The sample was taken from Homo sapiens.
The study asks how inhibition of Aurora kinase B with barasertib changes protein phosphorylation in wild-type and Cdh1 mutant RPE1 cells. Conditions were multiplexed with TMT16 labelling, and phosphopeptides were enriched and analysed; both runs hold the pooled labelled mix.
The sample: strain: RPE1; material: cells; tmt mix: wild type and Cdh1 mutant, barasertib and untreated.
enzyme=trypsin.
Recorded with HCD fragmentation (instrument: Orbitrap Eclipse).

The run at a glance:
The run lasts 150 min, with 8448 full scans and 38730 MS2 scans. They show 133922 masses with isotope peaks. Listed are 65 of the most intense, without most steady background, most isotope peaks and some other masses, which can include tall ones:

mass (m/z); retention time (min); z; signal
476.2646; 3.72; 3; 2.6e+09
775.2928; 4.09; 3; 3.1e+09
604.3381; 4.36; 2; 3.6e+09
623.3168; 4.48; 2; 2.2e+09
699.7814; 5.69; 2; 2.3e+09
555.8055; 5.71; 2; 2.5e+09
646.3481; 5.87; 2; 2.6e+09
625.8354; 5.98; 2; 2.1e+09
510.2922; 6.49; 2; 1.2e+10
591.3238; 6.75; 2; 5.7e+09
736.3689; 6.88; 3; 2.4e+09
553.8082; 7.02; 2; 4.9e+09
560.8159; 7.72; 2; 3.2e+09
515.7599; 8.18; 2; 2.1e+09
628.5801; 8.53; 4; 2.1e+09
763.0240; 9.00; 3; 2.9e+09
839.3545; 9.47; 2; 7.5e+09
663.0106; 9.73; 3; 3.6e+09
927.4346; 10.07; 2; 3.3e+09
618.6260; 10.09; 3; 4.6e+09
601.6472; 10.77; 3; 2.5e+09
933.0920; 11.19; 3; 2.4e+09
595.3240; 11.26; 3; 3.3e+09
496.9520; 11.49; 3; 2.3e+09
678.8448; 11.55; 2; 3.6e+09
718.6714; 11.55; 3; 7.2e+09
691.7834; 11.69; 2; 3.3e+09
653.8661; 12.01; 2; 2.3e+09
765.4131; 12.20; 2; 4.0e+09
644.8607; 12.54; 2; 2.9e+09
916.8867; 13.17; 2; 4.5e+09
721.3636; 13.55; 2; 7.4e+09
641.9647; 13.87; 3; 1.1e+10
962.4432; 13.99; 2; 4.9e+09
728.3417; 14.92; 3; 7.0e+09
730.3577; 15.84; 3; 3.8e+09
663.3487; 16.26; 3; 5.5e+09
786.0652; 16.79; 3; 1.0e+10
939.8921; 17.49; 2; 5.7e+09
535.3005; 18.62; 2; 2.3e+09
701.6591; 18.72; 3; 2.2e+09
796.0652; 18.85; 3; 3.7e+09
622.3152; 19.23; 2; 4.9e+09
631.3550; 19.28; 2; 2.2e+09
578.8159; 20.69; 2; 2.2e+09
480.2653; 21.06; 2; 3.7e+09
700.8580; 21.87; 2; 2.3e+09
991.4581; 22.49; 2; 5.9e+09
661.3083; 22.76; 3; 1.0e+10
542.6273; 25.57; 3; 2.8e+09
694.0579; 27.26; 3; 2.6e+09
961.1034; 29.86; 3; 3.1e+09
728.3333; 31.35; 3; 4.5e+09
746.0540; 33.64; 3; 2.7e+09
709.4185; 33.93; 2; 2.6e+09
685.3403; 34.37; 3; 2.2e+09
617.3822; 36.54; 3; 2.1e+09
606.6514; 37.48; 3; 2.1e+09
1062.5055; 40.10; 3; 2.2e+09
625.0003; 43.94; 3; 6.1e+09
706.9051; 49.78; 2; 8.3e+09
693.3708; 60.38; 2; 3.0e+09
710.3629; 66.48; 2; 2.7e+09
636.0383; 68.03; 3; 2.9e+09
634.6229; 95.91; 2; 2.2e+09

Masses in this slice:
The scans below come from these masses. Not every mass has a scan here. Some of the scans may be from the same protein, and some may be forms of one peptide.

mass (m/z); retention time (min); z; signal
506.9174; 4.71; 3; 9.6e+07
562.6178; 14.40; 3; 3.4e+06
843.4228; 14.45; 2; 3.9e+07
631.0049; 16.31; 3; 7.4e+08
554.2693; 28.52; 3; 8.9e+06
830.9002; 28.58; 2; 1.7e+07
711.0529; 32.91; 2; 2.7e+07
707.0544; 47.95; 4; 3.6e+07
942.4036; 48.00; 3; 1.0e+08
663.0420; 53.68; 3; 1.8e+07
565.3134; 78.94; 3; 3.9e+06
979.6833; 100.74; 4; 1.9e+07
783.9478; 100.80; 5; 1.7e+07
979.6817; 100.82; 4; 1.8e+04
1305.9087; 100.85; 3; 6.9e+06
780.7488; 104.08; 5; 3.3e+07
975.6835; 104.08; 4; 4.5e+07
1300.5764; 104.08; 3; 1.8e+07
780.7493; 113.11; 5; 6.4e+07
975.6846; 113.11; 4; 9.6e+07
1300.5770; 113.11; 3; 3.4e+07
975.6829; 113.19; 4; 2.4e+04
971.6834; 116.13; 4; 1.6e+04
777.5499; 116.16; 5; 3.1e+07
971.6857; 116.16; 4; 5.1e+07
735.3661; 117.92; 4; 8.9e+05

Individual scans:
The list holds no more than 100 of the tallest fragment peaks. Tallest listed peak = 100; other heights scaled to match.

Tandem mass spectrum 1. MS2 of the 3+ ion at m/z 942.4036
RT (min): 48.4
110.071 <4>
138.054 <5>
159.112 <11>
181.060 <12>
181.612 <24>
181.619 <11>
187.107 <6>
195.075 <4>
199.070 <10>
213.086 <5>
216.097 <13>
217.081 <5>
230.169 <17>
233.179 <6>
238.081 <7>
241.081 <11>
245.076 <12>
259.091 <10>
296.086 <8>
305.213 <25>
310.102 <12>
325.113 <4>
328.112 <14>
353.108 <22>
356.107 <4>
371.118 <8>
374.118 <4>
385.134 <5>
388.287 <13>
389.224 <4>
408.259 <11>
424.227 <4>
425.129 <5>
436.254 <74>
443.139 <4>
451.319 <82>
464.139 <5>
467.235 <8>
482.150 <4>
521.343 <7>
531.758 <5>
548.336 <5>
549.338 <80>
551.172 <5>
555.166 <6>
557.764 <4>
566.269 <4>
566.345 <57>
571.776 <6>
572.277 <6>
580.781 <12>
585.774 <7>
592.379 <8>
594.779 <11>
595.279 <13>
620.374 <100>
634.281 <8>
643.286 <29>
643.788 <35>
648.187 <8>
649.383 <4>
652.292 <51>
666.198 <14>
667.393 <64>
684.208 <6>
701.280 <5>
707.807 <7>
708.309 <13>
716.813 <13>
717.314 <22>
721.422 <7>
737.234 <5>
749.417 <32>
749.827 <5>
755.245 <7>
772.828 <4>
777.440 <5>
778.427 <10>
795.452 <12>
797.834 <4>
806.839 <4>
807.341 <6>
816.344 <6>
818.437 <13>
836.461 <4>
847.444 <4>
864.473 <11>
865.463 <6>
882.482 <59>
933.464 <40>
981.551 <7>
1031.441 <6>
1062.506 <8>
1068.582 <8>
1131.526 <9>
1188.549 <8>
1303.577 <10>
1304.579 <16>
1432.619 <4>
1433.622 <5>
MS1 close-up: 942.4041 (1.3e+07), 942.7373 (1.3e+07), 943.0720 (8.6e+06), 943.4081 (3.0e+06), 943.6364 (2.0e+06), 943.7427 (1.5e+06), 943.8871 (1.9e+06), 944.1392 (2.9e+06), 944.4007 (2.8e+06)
Peptide matches:
- [TMTpro]-MLAES[Phospho]DES[Phospho]GDEESVSQTDK[TMTpro]: firm
What each peak is: 159.112 is int(SV-CO), 187.107 is int(SV), 199.070 is int(ES-H2O), 216.097 is int(SQ), 217.081 is int(ES), 241.081 is int(EE-H2O), 245.076 is int(DE), 259.091 is int(EE), 305.213 is tag ion, 356.107 is int(DEE-H2O), 374.118 is int(DEE), 389.224 is y(4)-H2O++, 408.259 is a(1), 436.254 is b(1), 451.319 is y(1), 521.343 is a(2), 548.336 is y(2)-H2O, 549.338 is b(2), 566.345 is y(2), 592.379 is a(3), 620.374 is b(3), 649.383 is y(3)-H2O, 667.393 is y(3), 721.422 is a(4), 749.417 is b(4), 777.440 is y(4)-H2O, 778.427 is y(4)-NH3, 795.452 is y(4), 818.437 is b(5)-H3PO4, 864.473 is y(5)-H2O, 865.463 is y(5)-NH3, 882.482 is y(5), 933.464 is b(6)-H3PO4, 981.551 is y(6), 1031.441 is b(6), 1062.506 is b(7)-H3PO4, 1068.582 is y(7)

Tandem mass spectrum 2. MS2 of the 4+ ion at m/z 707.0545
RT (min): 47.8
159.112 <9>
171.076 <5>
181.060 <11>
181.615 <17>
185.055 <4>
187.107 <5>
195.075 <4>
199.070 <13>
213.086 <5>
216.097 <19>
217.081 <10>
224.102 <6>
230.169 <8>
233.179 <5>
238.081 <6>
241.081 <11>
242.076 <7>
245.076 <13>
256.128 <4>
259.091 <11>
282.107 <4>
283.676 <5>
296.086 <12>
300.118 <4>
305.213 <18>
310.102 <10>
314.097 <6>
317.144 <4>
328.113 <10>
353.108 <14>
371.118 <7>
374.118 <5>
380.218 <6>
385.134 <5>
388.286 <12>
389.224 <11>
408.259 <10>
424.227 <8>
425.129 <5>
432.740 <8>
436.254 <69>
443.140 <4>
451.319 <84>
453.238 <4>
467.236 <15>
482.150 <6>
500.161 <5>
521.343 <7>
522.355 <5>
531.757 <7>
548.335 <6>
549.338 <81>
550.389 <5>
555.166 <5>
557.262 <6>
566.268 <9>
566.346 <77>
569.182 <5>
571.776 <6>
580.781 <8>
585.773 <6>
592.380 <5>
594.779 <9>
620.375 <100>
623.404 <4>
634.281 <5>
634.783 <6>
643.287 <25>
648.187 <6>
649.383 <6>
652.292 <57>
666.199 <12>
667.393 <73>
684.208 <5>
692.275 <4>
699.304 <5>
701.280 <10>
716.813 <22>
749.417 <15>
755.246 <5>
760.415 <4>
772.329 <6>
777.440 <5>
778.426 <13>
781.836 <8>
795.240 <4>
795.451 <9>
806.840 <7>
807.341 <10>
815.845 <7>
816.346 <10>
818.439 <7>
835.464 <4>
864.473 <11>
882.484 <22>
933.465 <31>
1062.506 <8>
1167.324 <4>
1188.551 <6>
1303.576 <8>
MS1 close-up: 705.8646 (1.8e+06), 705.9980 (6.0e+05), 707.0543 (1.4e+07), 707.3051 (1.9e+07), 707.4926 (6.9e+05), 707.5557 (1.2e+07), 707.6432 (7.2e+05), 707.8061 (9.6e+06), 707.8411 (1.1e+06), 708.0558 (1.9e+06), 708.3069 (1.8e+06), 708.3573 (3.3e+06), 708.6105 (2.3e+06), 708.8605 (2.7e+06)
The same neutral mass as scan 1, in a different charge state. Shared peaks include scan 1's b(2), b(3), b(4), y(1), y(2), y(3), y(4) and y(5).
Peptide matches:
- [TMTpro]-MLAES[Phospho]DES[Phospho]GDEESVSQTDK[TMTpro]: good
- [TMTpro]-MLAES[Phospho]DESGDEES[Phospho]VSQTDK[TMTpro]: speculative
What each peak is, taking the likeliest candidate: 159.112 is int(SV-CO), 187.107 is int(SV), 199.070 is int(ES-H2O), 216.097 is int(SQ), 217.081 is int(ES), 241.081 is int(EE-H2O), 245.076 is int(DE), 259.091 is int(EE), 283.676 is y(2)++, 305.213 is tag ion, 317.144 is int(SQT), 374.118 is int(DEE), 389.224 is y(4)-H2O++, 408.259 is a(1), 432.740 is y(5)-H2O++, 436.254 is b(1), 451.319 is y(1), 521.343 is a(2), 548.335 is y(2)-H2O, 549.338 is b(2), 566.346 is y(2), 592.380 is a(3), 620.375 is b(3), 649.383 is y(3)-H2O, 667.393 is y(3), 749.417 is b(4), 777.440 is y(4)-H2O, 778.426 is y(4)-NH3, 795.451 is y(4), 818.439 is b(5)-H3PO4, 864.473 is y(5)-H2O, 882.484 is y(5), 933.465 is b(6)-H3PO4, 1062.506 is b(7)-H3PO4

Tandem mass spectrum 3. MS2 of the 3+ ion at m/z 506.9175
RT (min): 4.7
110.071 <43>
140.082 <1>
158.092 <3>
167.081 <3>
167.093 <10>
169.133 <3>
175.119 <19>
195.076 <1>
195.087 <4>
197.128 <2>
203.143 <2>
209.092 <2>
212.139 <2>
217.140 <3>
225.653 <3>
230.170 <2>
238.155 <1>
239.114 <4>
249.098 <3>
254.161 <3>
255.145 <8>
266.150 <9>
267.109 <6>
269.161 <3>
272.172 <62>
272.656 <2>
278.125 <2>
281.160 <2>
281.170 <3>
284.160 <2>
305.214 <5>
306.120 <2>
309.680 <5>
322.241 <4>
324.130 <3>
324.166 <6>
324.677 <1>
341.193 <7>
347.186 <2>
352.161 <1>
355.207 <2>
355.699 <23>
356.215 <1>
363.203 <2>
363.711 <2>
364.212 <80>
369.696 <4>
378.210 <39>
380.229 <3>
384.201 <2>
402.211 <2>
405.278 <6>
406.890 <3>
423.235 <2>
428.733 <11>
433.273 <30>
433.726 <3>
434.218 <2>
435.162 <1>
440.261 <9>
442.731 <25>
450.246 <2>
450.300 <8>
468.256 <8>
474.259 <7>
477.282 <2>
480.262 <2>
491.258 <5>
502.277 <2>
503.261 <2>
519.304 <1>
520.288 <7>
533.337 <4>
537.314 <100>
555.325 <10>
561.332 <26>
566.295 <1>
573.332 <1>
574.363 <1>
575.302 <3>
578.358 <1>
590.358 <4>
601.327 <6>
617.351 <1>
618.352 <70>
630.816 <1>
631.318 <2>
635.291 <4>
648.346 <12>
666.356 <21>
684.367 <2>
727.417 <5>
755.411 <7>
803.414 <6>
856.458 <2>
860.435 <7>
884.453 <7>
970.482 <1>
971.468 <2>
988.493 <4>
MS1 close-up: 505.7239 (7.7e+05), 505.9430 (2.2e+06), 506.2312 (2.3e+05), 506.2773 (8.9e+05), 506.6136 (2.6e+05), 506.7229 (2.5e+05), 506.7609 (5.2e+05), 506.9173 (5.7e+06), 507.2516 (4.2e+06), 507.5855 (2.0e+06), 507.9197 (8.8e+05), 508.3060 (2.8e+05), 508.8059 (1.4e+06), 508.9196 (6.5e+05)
Peptide matches:
- [TMTpro]-QQGHEPVS[Phospho]PR: firm
What each peak is: 110.071 is H immonium, 158.092 is y(1)-NH3, 167.093 is int(GH-CO), 169.133 is int(PV-CO), 175.119 is y(1), 195.087 is int(GH), 197.128 is int(PV), 239.114 is int(HE-CO), 249.098 is int(HE-H2O), 254.161 is y(2)-H2O, 255.145 is y(2)-NH3, 267.109 is int(HE), 269.161 is y(5)-H3PO4++, 272.172 is y(2), 305.214 is tag ion, 306.120 is int(GHE-H2O), 324.130 is int(GHE), 341.193 is y(3)-H3PO4, 369.696 is b(4)-NH3++, 378.210 is b(4)++, 402.211 is y(7)-H3PO4++, 405.278 is a(1), 433.273 is b(1), 433.726 is b(5)-H2O++, 434.218 is b(5)-NH3++, 440.261 is y(4)-H3PO4, 442.731 is b(5)++, 474.259 is p-H3PO4+++, 491.258 is b(6)++, 533.337 is a(2), 537.314 is y(5)-H3PO4, 561.332 is b(2), 575.302 is b(8)-H3PO4++, 590.358 is a(3), 601.327 is b(3)-NH3, 618.352 is b(3), 635.291 is y(5), 666.356 is y(6)-H3PO4, 727.417 is a(4), 755.411 is b(4), 803.414 is y(7)-H3PO4, 856.458 is a(5), 860.435 is y(8)-H3PO4, 884.453 is b(5), 988.493 is y(9)-H3PO4

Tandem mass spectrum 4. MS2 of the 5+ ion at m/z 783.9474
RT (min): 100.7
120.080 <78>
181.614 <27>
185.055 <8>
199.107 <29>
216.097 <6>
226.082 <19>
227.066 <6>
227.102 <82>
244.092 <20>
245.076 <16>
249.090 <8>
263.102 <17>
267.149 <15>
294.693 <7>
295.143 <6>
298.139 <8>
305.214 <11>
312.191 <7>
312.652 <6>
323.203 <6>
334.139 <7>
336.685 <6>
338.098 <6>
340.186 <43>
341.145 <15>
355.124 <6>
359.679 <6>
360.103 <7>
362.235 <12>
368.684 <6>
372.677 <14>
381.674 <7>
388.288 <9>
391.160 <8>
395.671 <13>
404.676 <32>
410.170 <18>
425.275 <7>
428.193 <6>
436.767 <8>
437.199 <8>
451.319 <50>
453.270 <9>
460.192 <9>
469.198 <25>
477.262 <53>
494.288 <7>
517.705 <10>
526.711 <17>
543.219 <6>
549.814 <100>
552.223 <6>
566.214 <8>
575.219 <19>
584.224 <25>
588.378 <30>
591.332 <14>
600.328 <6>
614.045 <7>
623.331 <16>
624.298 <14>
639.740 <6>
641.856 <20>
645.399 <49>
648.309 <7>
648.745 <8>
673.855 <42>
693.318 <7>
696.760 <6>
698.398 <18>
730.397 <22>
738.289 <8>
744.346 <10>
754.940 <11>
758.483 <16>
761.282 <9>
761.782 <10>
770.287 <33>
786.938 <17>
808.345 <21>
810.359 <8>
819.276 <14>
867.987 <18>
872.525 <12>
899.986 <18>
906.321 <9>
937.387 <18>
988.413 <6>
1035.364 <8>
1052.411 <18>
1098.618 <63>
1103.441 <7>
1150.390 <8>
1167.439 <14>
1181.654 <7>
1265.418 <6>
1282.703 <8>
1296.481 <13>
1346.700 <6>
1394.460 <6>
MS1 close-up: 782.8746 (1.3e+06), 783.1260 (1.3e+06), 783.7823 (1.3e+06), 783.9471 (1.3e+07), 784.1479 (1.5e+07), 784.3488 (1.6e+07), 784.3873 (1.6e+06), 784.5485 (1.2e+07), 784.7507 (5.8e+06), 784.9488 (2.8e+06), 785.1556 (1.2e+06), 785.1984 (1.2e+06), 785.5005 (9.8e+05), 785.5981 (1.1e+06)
Peptide matches:
- [TMTpro]-GDM[Oxidation]S[Phospho]DEDDENEFFDAPEIITM[Oxidation]PENLGHK[TMTpro]: firm
What each peak is: 120.080 is F immonium, 199.107 is int(PE-CO), 216.097 is int(EN-CO), 226.082 is int(EN-H2O), 227.066 is int(DE-H2O), 227.102 is int(PE), 244.092 is int(EN), 245.076 is int(DE), 249.090 is int(TM[Oxidation]), 263.102 is int(FD), 267.149 is int(FF-CO), 294.693 is y(2)++, 295.143 is int(FF), 298.139 is int(APE), 305.214 is tag ion, 323.203 is y(3)++, 334.139 is int(FDA), 340.186 is int(PEI), 341.145 is int(PEN), 360.103 is int(DED), 362.235 is b(1), 391.160 is int(NEF), 410.170 is int(FFD), 436.767 is y(5)++, 451.319 is y(1), 453.270 is int(PEII), 477.262 is b(2), 549.814 is y(7)++, 588.378 is y(2), 591.332 is y(8)-CH4SO++, 600.328 is y(13)+++, 623.331 is y(8)++, 624.298 is b(3), 641.856 is y(9)-CH4SO++, 645.399 is y(3), 648.309 is int(PENLGH), 673.855 is y(9)++, 693.318 is b(4)-H3PO4, 698.398 is y(10)-CH4SO++, 730.397 is y(10)++, 754.940 is y(11)-CH4SO++, 758.483 is y(4), 786.938 is y(11)++, 808.345 is b(5)-H3PO4, 867.987 is y(13)-CH4SO++, 872.525 is y(5), 899.986 is y(13)++, 906.321 is b(5), 937.387 is b(6)-H3PO4, 1035.364 is b(6), 1052.411 is b(7)-H3PO4, 1098.618 is y(7), 1150.390 is b(7), 1167.439 is b(8)-H3PO4, 1181.654 is y(8)-CH4SO, 1265.418 is b(8), 1282.703 is y(9)-CH4SO, 1296.481 is b(9)-H3PO4, 1346.700 is y(9), 1394.460 is b(9)

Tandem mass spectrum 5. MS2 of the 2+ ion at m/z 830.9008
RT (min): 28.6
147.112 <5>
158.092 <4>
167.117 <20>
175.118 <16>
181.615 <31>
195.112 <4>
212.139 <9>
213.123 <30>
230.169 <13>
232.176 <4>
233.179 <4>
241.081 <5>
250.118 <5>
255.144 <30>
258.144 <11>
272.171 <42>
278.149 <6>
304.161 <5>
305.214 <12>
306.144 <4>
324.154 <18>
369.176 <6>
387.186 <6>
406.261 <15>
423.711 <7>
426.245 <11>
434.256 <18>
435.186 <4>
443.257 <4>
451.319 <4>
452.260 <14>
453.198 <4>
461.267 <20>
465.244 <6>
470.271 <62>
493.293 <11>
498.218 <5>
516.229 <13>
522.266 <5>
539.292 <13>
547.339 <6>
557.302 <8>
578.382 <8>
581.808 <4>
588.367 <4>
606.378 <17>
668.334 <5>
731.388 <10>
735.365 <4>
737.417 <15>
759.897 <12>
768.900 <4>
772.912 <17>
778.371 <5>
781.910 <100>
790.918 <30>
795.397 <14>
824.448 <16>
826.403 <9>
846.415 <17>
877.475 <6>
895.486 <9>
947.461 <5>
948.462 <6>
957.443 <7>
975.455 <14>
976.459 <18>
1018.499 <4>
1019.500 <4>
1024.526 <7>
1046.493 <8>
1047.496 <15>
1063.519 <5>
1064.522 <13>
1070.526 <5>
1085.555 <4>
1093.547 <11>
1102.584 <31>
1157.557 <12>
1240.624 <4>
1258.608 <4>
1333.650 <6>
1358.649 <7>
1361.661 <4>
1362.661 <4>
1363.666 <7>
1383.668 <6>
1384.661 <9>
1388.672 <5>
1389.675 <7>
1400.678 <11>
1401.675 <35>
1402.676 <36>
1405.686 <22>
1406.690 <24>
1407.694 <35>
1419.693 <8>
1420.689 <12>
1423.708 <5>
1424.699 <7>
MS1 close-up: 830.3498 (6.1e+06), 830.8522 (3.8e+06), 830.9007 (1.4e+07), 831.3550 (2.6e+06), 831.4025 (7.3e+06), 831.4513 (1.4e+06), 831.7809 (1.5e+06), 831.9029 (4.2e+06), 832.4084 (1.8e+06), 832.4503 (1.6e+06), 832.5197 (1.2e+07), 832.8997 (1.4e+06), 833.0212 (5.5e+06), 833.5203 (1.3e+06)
Peptide matches:
- [TMTpro]-TSLMSAES[Phospho]PTPR: good
What each peak is: 158.092 is y(1)-NH3, 175.118 is y(1), 255.144 is y(2)-NH3, 272.171 is y(2), 305.214 is tag ion, 406.261 is b(1), 452.260 is y(4)-H2O, 470.271 is y(4), 493.293 is b(2), 539.292 is y(5)-H3PO4, 578.382 is a(3), 588.367 is b(3)-H2O, 606.378 is b(3), 668.334 is y(6)-H3PO4, 737.417 is b(4), 781.910 is p-H3PO4++, 824.448 is b(5), 826.403 is y(8)-H3PO4, 877.475 is b(6)-H2O, 895.486 is b(6), 957.443 is y(9)-H3PO4, 1024.526 is b(7), 1070.526 is y(10)-H3PO4, 1093.547 is b(8)-H3PO4, 1157.557 is y(11)-H3PO4

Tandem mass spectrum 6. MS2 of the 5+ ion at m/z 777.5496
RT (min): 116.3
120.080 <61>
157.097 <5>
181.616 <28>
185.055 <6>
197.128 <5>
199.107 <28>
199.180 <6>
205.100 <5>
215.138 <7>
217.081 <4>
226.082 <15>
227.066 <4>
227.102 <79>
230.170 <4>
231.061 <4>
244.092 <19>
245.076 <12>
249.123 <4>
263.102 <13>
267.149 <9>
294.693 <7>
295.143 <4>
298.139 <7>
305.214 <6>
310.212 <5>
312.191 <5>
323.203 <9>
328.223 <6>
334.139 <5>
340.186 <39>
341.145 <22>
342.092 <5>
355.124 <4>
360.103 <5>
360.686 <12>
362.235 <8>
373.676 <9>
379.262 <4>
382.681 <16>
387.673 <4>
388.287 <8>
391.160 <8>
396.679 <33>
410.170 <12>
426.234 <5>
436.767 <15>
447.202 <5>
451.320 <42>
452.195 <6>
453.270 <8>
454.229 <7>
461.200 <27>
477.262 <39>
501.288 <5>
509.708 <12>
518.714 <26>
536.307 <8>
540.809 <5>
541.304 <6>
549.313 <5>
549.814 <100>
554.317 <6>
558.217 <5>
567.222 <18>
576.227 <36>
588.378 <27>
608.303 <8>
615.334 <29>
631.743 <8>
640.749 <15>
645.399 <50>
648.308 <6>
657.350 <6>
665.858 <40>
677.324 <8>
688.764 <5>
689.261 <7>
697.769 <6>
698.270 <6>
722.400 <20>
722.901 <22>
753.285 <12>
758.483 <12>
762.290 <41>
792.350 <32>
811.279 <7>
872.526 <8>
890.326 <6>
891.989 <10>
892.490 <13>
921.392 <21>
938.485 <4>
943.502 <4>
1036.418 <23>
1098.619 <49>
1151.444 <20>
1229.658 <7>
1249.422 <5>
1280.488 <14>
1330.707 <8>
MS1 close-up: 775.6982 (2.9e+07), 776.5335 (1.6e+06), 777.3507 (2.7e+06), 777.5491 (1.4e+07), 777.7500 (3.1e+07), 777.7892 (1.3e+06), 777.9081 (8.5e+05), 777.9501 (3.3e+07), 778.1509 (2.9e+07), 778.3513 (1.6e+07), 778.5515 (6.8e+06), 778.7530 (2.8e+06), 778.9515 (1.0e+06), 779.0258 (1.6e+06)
Compared with scan 4, this peptide measures about 31.99 Da lighter. The peaks in common include that scan's y(2)++, y(3), y(3)++, y(4), y(5), y(5)++, y(7) and y(7)++.
Peptide matches:
- [TMTpro]-GDMS[Phospho]DEDDENEFFDAPEIITMPENLGHK[TMTpro]: firm
What each peak is: 120.080 is F immonium, 197.128 is int(IT-H2O), 199.107 is int(PE-CO), 215.138 is int(IT), 217.081 is int(DE-CO), 226.082 is int(EN-H2O), 227.066 is int(DE-H2O), 227.102 is int(PE), 231.061 is int(DD), 244.092 is int(EN), 245.076 is int(DE), 263.102 is int(FD), 267.149 is int(FF-CO), 294.693 is y(2)++, 295.143 is int(FF), 298.139 is int(APE), 305.214 is tag ion, 310.212 is int(IIT-H2O), 323.203 is y(3)++, 328.223 is int(IIT), 334.139 is int(FDA), 340.186 is int(PEI), 341.145 is int(PEN), 342.092 is int(DED-H2O), 360.103 is int(DED), 362.235 is b(1), 391.160 is int(NEF), 410.170 is int(FFD), 436.767 is y(5)++, 451.320 is y(1), 453.270 is int(PEII), 454.229 is int(PENL), 477.262 is b(2), 501.288 is y(6)++, 540.809 is y(7)-H2O++, 541.304 is y(7)-NH3++, 549.814 is y(7)++, 554.317 is int(PEIIT), 588.378 is y(2), 608.303 is b(3), 615.334 is y(8)++, 645.399 is y(3), 648.308 is int(PENLGH), 657.350 is y(9)-NH3++, 665.858 is y(9)++, 677.324 is b(4)-H3PO4, 722.400 is y(10)++, 722.901 is y(10)++ M+1, 758.483 is y(4), 792.350 is b(5)-H3PO4, 872.526 is y(5), 890.326 is b(5), 891.989 is y(13)++, 892.490 is y(13)++ M+1, 921.392 is b(6)-H3PO4, 1036.418 is b(7)-H3PO4, 1098.619 is y(7), 1151.444 is b(8)-H3PO4, 1229.658 is y(8), 1249.422 is b(8), 1280.488 is b(9)-H3PO4, 1330.707 is y(9)

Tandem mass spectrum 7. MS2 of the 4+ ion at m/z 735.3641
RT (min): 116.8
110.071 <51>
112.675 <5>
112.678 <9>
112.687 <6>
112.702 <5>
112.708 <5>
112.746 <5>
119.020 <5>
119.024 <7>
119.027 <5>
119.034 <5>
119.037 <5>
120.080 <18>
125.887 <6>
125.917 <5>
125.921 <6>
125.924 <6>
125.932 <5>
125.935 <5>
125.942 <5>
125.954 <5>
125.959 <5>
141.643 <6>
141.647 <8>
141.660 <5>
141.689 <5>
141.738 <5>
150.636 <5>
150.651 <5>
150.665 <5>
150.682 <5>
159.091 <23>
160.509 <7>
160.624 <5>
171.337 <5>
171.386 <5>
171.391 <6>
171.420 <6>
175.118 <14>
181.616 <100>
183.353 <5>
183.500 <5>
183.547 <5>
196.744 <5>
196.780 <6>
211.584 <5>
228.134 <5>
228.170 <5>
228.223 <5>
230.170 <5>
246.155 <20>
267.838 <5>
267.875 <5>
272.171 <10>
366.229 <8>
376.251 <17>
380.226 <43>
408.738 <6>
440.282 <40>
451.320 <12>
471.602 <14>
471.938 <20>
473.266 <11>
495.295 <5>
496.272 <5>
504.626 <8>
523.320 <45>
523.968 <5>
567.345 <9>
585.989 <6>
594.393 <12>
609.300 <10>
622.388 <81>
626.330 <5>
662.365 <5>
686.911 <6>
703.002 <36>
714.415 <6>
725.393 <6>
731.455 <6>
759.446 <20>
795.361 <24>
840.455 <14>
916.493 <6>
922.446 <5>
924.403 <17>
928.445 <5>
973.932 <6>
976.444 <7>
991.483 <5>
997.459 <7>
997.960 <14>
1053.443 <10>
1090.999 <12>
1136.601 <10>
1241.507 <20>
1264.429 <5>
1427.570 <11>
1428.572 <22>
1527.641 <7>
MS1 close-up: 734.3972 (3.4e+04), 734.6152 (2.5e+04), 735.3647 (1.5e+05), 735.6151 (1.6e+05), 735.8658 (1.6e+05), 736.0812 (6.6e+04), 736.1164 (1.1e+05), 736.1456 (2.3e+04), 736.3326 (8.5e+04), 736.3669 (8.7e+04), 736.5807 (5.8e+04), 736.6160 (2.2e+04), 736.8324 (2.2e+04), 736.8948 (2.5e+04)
Peptide matches: unknown

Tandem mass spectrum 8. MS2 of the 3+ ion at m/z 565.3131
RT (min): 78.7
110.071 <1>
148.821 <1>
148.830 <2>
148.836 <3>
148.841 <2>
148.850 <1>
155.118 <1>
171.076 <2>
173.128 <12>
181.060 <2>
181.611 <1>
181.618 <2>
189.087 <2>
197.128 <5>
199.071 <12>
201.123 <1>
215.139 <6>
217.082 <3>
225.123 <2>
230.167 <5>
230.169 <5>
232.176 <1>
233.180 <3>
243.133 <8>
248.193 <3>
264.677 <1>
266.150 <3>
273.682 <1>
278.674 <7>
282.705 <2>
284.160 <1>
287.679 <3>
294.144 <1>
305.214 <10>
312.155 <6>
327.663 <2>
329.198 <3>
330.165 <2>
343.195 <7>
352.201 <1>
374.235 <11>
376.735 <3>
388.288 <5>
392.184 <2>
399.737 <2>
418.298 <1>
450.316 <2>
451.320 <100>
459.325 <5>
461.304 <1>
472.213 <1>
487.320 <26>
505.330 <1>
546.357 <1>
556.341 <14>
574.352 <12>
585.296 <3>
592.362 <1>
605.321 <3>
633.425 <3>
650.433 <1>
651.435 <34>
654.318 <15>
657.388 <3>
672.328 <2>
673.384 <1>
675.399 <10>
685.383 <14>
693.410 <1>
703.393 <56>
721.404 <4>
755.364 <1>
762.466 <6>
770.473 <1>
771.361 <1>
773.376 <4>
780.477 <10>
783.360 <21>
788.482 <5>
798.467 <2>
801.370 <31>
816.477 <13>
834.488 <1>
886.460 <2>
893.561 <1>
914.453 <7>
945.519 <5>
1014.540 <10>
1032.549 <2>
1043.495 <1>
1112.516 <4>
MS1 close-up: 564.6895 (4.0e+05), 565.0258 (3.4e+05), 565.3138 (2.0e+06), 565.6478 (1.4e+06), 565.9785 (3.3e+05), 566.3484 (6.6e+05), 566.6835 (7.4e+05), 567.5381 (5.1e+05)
Peptide matches:
- [TMTpro]-S[Phospho]LSELESLK[TMTpro]: firm
What each peak is: 173.128 is int(LS-CO), 189.087 is int(SE-CO), 199.071 is int(SE-H2O), 201.123 is int(LS), 215.139 is int(EL-CO), 217.082 is int(SE), 225.123 is int(EL-H2O), 243.133 is int(EL), 282.705 is y(2)++, 305.214 is tag ion, 312.155 is int(LSE-H2O), 330.165 is int(LSE), 451.320 is y(1), 472.213 is b(1), 487.320 is b(2)-H3PO4, 574.352 is b(3)-H3PO4, 585.296 is b(2), 633.425 is y(3)-H2O, 651.435 is y(3), 654.318 is b(3)-H2O, 672.328 is b(3), 703.393 is b(4)-H3PO4, 762.466 is y(4)-H2O, 773.376 is a(4), 780.477 is y(4), 783.360 is b(4)-H2O, 801.370 is b(4), 816.477 is b(5)-H3PO4, 886.460 is a(5), 893.561 is y(5), 914.453 is b(5), 945.519 is b(6)-H3PO4, 1032.549 is b(7)-H3PO4, 1043.495 is b(6), 1112.516 is b(7)-H2O

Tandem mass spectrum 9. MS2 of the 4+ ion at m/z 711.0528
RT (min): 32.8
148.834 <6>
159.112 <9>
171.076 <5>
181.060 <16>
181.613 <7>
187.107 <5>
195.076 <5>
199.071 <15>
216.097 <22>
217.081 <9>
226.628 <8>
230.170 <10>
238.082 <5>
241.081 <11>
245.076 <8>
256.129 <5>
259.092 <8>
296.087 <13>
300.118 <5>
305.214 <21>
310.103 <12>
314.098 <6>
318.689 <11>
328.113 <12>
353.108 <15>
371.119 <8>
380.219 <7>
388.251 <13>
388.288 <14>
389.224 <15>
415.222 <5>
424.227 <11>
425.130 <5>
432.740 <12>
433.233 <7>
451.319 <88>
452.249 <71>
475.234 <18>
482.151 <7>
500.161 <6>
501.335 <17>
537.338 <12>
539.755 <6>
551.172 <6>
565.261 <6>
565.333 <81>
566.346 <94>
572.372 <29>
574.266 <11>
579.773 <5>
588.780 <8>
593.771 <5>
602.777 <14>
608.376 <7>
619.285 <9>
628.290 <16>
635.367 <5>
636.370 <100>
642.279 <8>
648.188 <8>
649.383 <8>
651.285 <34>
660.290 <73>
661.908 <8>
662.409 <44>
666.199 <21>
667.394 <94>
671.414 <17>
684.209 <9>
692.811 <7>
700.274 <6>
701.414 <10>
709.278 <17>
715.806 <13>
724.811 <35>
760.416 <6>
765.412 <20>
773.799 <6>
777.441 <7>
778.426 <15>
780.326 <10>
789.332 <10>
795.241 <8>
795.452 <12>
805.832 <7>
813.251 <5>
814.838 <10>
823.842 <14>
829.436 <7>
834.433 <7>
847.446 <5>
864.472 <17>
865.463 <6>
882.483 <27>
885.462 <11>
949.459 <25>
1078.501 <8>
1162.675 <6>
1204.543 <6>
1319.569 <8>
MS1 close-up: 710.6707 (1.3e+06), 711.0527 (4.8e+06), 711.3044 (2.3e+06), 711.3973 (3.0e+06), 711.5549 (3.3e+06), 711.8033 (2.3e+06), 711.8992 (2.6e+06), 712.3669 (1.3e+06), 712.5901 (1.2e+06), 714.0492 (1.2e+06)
Relative to scan 1, the neutral mass is about 15.99 Da heavier. Shared peaks include scan 1's y(1), y(2), y(3), y(4) and y(5). Shifted by that mass: scan 1's b(1) to 452.249, b(2) to 565.333, b(3) to 636.370, b(4) to 765.412.
Peptide matches:
- [TMTpro]-M[Oxidation]LAES[Phospho]DES[Phospho]GDEESVSQTDK[TMTpro]: good
What each peak is: 159.112 is int(SV-CO), 187.107 is int(SV), 199.071 is int(ES-H2O), 216.097 is int(SQ), 217.081 is int(ES), 241.081 is int(EE-H2O), 245.076 is int(DE), 259.092 is int(EE), 305.214 is tag ion, 389.224 is y(4)-H2O++, 432.740 is y(5)-H2O++, 433.233 is y(5)-NH3++, 451.319 is y(1), 452.249 is b(1), 501.335 is b(2)-CH4SO, 537.338 is a(2), 565.333 is b(2), 566.346 is y(2), 572.372 is b(3)-CH4SO, 608.376 is a(3), 636.370 is b(3), 649.383 is y(3)-H2O, 667.394 is y(3), 701.414 is b(4)-CH4SO, 765.412 is b(4), 777.441 is y(4)-H2O, 778.426 is y(4)-NH3, 795.452 is y(4), 834.433 is b(5)-H3PO4, 864.472 is y(5)-H2O, 865.463 is y(5)-NH3, 882.483 is y(5), 949.459 is b(6)-H3PO4, 1078.501 is b(7)-H3PO4

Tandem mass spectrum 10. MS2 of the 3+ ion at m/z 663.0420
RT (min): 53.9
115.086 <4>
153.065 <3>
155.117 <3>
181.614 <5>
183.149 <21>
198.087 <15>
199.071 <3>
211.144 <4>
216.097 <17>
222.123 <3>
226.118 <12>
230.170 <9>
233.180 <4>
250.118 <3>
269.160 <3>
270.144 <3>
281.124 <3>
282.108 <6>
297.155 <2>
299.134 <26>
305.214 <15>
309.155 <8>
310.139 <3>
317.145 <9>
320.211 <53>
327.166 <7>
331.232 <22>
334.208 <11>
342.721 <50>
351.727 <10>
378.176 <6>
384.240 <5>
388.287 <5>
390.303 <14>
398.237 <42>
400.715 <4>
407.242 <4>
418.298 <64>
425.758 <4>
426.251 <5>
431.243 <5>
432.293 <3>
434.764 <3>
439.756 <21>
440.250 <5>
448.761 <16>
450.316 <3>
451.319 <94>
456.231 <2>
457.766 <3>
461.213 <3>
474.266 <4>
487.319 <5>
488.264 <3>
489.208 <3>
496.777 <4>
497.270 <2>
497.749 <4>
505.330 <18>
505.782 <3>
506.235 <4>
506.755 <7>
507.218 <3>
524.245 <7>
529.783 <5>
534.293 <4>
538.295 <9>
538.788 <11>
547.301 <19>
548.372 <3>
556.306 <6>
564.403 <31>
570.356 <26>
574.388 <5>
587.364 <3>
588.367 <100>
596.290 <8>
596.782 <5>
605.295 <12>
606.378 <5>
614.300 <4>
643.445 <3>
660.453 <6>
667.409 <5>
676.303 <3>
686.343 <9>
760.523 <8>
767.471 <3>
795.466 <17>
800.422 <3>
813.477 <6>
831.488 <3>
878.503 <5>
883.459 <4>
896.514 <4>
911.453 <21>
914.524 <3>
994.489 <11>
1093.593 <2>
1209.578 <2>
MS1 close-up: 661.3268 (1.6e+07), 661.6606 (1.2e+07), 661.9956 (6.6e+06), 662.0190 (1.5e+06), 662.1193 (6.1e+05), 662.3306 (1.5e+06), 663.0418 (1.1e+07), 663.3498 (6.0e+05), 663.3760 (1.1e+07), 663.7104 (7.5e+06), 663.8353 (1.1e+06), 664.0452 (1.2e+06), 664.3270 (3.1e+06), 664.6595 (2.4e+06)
Peptide matches:
- [TMTpro]-IST[Phospho]PQTNTVPIK[TMTpro]: firm
What each peak is: 299.134 is int(TNT-H2O), 305.214 is tag ion, 309.155 is int(PQT-H2O), 317.145 is int(TNT), 327.166 is int(PQT), 331.232 is y(3)++, 390.303 is a(1), 418.298 is b(1), 451.319 is y(1), 487.319 is b(2)-H2O, 505.330 is b(2), 564.403 is y(2), 588.367 is b(3)-H3PO4, 643.445 is y(3)-H2O, 686.343 is b(3), 760.523 is y(4), 813.477 is b(5)-H3PO4, 883.459 is a(5), 911.453 is b(5), 914.524 is b(6)-H3PO4, 994.489 is b(6)-H2O, 1209.578 is b(8)-H2O

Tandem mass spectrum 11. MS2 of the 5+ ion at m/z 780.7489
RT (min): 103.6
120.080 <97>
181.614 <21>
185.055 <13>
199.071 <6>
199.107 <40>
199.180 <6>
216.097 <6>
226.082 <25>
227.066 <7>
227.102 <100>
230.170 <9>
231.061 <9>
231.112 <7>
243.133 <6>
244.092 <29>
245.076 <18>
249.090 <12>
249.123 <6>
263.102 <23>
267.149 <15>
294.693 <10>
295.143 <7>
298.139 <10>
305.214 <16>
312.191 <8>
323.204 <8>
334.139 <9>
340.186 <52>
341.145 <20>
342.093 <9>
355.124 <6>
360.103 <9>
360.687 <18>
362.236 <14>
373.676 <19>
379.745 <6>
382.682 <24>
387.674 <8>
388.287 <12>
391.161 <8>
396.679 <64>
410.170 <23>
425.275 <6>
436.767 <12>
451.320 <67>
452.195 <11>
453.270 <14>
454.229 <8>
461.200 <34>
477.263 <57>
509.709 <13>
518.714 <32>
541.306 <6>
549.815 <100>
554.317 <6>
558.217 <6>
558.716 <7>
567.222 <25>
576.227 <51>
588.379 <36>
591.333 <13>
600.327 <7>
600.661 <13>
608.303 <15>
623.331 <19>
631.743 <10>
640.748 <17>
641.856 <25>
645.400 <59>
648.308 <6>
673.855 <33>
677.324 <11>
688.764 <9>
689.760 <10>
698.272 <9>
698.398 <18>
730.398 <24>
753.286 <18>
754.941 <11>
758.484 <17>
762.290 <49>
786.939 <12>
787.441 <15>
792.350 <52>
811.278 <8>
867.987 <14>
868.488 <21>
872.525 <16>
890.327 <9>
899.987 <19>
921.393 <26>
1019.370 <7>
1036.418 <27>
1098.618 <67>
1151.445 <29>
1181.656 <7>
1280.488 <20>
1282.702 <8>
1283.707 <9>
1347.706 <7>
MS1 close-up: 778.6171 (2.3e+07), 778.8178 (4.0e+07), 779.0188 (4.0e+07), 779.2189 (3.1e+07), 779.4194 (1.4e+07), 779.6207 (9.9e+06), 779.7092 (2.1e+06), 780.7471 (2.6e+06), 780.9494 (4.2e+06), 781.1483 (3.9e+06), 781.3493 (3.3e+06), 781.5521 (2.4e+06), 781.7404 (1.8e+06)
Against scan 4, this peptide measures about 15.99 Da lighter. Shared peaks include scan 4's y(7), y(7)++, y(8)++, y(9)++, y(10)++, y(11)++, y(13)++ and y(13)+++. Shifted by that mass: that scan's b(3) to 608.303, b(5) to 890.327, b(6) to 1019.370.
Peptide matches:
- [TMTpro]-GDMS[Phospho]DEDDENEFFDAPEIITM[Oxidation]PENLGHK[TMTpro]: firm
What each peak is: 120.080 is F immonium, 199.107 is int(PE-CO), 216.097 is int(EN-CO), 226.082 is int(EN-H2O), 227.066 is int(DE-H2O), 227.102 is int(PE), 231.061 is int(DD), 243.133 is int(EI), 244.092 is int(EN), 245.076 is int(DE), 249.090 is int(TM[Oxidation]), 263.102 is int(FD), 267.149 is int(FF-CO), 294.693 is y(2)++, 295.143 is int(FF), 298.139 is int(APE), 305.214 is tag ion, 323.204 is y(3)++, 334.139 is int(FDA), 340.186 is int(PEI), 341.145 is int(PEN), 342.093 is int(DED-H2O), 360.103 is int(DED), 362.236 is b(1), 379.745 is y(4)++, 391.161 is int(NEF), 410.170 is int(FFD), 436.767 is y(5)++, 451.320 is y(1), 453.270 is int(PEII), 454.229 is int(PENL), 477.263 is b(2), 541.306 is y(7)-NH3++, 549.815 is y(7)++, 554.317 is int(PEIIT), 588.379 is y(2), 591.333 is y(8)-CH4SO++, 600.327 is y(13)+++, 600.661 is y(13)+++ M+1, 608.303 is b(3), 623.331 is y(8)++, 641.856 is y(9)-CH4SO++, 645.400 is y(3), 648.308 is int(PENLGH), 673.855 is y(9)++, 677.324 is b(4)-H3PO4, 698.398 is y(10)-CH4SO++, 730.398 is y(10)++, 754.941 is y(11)-CH4SO++, 758.484 is y(4), 786.939 is y(11)++, 787.441 is y(11)++ M+1, 792.350 is b(5)-H3PO4, 867.987 is y(13)-CH4SO++, 868.488 is y(13)-CH4SO++ M+1, 872.525 is y(5), 890.327 is b(5), 899.987 is y(13)++, 921.393 is b(6)-H3PO4, 1019.370 is b(6), 1036.418 is b(7)-H3PO4, 1098.618 is y(7), 1151.445 is b(8)-H3PO4, 1181.656 is y(8)-CH4SO, 1280.488 is b(9)-H3PO4, 1282.702 is y(9)-CH4SO, 1283.707 is y(9)-CH4SO M+1

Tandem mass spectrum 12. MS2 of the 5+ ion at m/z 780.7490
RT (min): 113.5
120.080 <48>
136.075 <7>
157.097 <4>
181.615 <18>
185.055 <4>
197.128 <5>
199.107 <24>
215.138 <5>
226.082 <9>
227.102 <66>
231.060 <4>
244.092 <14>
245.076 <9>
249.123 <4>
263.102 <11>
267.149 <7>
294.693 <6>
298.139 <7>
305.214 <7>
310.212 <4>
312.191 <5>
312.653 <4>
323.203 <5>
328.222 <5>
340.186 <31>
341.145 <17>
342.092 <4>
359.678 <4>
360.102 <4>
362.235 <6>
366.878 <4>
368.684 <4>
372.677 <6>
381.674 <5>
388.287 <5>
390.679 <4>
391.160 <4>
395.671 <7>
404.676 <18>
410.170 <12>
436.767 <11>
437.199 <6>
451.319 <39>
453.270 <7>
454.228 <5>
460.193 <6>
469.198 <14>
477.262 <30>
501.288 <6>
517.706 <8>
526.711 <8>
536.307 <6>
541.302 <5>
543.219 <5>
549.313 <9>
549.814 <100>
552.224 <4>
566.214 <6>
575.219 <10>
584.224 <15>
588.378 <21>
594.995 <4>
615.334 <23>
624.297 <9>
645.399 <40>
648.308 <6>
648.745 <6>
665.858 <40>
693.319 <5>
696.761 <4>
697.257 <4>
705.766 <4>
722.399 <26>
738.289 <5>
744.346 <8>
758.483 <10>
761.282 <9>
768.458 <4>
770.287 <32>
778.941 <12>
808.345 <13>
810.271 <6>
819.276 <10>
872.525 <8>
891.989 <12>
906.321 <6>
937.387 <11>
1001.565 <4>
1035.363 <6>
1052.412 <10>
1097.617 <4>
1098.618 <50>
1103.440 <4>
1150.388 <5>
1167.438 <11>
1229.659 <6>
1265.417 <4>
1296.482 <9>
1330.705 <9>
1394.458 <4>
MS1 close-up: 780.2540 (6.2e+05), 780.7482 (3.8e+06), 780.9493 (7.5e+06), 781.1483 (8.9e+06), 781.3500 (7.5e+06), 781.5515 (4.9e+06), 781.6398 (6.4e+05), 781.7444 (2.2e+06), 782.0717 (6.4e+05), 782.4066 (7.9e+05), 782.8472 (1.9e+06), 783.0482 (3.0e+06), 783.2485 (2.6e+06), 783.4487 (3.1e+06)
Same precursor as scan 11, but 10 min later. A modification may sit on another residue here, which would move the fragments between the two sites. Recurring here: scan 11's y(2)++, y(3), y(3)++, y(4), y(5), y(5)++, y(7) and y(7)++.
Peptide matches:
- [TMTpro]-GDM[Oxidation]S[Phospho]DEDDENEFFDAPEIITMPENLGHK[TMTpro]: firm
What each peak is: 120.080 is F immonium, 197.128 is int(IT-H2O), 199.107 is int(PE-CO), 215.138 is int(IT), 226.082 is int(EN-H2O), 227.102 is int(PE), 231.060 is int(DD), 244.092 is int(EN), 245.076 is int(DE), 263.102 is int(FD), 294.693 is y(2)++, 298.139 is int(APE), 305.214 is tag ion, 310.212 is int(IIT-H2O), 323.203 is y(3)++, 328.222 is int(IIT), 340.186 is int(PEI), 341.145 is int(PEN), 342.092 is int(DED-H2O), 360.102 is int(DED), 362.235 is b(1), 366.878 is y(7)+++, 391.160 is int(NEF), 410.170 is int(FFD), 436.767 is y(5)++, 451.319 is y(1), 453.270 is int(PEII), 454.228 is int(PENL), 477.262 is b(2), 501.288 is y(6)++, 541.302 is y(7)-NH3++, 549.814 is y(7)++, 588.378 is y(2), 594.995 is y(13)+++, 615.334 is y(8)++, 624.297 is b(3), 645.399 is y(3), 648.308 is int(PENLGH), 665.858 is y(9)++, 693.319 is b(4)-H3PO4, 722.399 is y(10)++, 758.483 is y(4), 778.941 is y(11)++, 808.345 is b(5)-H3PO4, 872.525 is y(5), 891.989 is y(13)++, 906.321 is b(5), 937.387 is b(6)-H3PO4, 1001.565 is y(6), 1035.363 is b(6), 1052.412 is b(7)-H3PO4, 1098.618 is y(7), 1150.388 is b(7), 1167.438 is b(8)-H3PO4, 1229.659 is y(8), 1265.417 is b(8), 1296.482 is b(9)-H3PO4, 1330.705 is y(9), 1394.458 is b(9)

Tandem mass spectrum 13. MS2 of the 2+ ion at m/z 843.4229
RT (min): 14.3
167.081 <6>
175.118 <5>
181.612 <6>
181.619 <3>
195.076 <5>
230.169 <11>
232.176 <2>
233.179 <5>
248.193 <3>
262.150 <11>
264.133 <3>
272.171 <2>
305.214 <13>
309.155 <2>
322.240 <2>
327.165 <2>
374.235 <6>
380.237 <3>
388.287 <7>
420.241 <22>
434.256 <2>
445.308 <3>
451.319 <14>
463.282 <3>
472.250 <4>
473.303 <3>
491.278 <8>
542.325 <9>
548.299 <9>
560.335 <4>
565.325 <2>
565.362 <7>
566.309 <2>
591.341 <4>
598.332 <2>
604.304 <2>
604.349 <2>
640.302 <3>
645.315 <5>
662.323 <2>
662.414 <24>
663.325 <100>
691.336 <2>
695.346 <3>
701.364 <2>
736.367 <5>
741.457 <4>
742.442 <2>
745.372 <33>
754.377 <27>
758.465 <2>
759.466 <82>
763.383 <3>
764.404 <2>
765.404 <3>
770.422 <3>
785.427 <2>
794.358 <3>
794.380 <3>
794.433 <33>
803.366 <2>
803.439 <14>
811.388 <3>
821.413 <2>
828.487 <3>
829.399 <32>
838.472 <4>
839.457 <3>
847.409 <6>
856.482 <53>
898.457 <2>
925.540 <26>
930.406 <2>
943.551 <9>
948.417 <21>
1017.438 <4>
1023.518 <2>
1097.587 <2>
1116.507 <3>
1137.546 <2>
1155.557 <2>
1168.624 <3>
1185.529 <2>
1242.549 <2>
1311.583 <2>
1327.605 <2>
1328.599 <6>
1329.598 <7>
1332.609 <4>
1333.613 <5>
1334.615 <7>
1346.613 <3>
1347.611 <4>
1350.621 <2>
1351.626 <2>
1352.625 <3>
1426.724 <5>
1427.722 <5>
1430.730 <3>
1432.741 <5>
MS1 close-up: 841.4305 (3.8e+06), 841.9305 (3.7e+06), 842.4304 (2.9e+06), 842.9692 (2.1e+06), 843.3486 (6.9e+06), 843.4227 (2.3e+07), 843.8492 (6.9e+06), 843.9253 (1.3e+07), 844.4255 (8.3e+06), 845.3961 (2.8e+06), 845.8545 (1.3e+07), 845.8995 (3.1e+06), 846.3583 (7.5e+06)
Peptide matches:
- [TMTpro]-DAGDPS[Phospho]PPNK[TMTpro]: firm
What each peak is: 305.214 is tag ion, 309.155 is int(PPN), 420.241 is b(1), 451.319 is y(1), 463.282 is a(2), 491.278 is b(2), 548.299 is b(3), 565.362 is y(2), 645.315 is b(4)-H2O, 662.414 is y(3), 663.325 is b(4), 741.457 is y(4)-H2O, 742.442 is y(4)-NH3, 759.466 is y(4), 794.433 is p-H3PO4++, 828.487 is y(5)-H3PO4, 829.399 is b(6)-H3PO4, 925.540 is y(6)-H3PO4, 1023.518 is y(6), 1097.587 is y(8)-H3PO4, 1137.546 is b(9)-H3PO4, 1168.624 is y(9)-H3PO4

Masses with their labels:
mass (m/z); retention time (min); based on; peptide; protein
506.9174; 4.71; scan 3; [TMTpro]-QQGHEPVS[Phospho]PR; WAC
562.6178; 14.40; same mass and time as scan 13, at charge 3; [TMTpro]-DAGDPS[Phospho]PPNK[TMTpro]; WAC
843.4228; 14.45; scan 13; [TMTpro]-DAGDPS[Phospho]PPNK[TMTpro]; WAC
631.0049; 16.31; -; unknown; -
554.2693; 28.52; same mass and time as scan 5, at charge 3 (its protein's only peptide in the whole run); [TMTpro]-TSLMSAES[Phospho]PTPR; PSEN2 (rests on one peptide)
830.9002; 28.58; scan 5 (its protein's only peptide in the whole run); [TMTpro]-TSLMSAES[Phospho]PTPR; PSEN2 (rests on one peptide)
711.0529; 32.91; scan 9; [TMTpro]-M[Oxidation]LAES[Phospho]DES[Phospho]GDEESVSQTDK[TMTpro]; OSBP
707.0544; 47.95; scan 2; [TMTpro]-MLAES[Phospho]DES[Phospho]GDEESVSQTDK[TMTpro] (site uncertain); OSBP
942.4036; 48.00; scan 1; [TMTpro]-MLAES[Phospho]DES[Phospho]GDEESVSQTDK[TMTpro]; OSBP
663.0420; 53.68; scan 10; [TMTpro]-IST[Phospho]PQTNTVPIK[TMTpro]; WAC
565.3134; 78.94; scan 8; [TMTpro]-S[Phospho]LSELESLK[TMTpro]; OSBP
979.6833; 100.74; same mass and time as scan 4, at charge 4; [TMTpro]-GDM[Oxidation]S[Phospho]DEDDENEFFDAPEIITM[Oxidation]PENLGHK[TMTpro]; OSBP
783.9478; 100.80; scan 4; [TMTpro]-GDM[Oxidation]S[Phospho]DEDDENEFFDAPEIITM[Oxidation]PENLGHK[TMTpro]; OSBP
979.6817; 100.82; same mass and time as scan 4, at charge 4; [TMTpro]-GDM[Oxidation]S[Phospho]DEDDENEFFDAPEIITM[Oxidation]PENLGHK[TMTpro]; OSBP
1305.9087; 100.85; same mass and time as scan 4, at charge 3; [TMTpro]-GDM[Oxidation]S[Phospho]DEDDENEFFDAPEIITM[Oxidation]PENLGHK[TMTpro]; OSBP
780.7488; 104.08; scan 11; [TMTpro]-GDMS[Phospho]DEDDENEFFDAPEIITM[Oxidation]PENLGHK[TMTpro]; OSBP
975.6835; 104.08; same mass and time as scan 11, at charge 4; [TMTpro]-GDMS[Phospho]DEDDENEFFDAPEIITM[Oxidation]PENLGHK[TMTpro]; OSBP
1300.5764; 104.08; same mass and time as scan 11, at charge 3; [TMTpro]-GDMS[Phospho]DEDDENEFFDAPEIITM[Oxidation]PENLGHK[TMTpro]; OSBP
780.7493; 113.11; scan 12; [TMTpro]-GDM[Oxidation]S[Phospho]DEDDENEFFDAPEIITMPENLGHK[TMTpro]; OSBP
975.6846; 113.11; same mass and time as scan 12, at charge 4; [TMTpro]-GDM[Oxidation]S[Phospho]DEDDENEFFDAPEIITMPENLGHK[TMTpro]; OSBP
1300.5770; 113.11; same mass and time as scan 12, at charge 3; [TMTpro]-GDM[Oxidation]S[Phospho]DEDDENEFFDAPEIITMPENLGHK[TMTpro]; OSBP
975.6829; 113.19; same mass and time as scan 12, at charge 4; [TMTpro]-GDM[Oxidation]S[Phospho]DEDDENEFFDAPEIITMPENLGHK[TMTpro]; OSBP
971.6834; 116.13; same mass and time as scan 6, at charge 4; [TMTpro]-GDMS[Phospho]DEDDENEFFDAPEIITMPENLGHK[TMTpro]; OSBP
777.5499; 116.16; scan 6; [TMTpro]-GDMS[Phospho]DEDDENEFFDAPEIITMPENLGHK[TMTpro]; OSBP
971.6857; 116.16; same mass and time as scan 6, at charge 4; [TMTpro]-GDMS[Phospho]DEDDENEFFDAPEIITMPENLGHK[TMTpro]; OSBP
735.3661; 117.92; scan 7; unknown; -

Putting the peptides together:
- Scans 1, 2, 4, 6, 8, 9, 11 and 12: 3 peptides of Oxysterol-binding protein 1 (OSBP, P22059). These scans cover residues 186-204, 238-246 and 348-375 of its 807 residues.
- Scans 3, 10 and 13: 3 peptides of WW domain-containing adapter protein with coiled-coil (WAC, Q9BTA9). These scans cover residues 48-57, 455-466 and 504-513 of its 647 residues.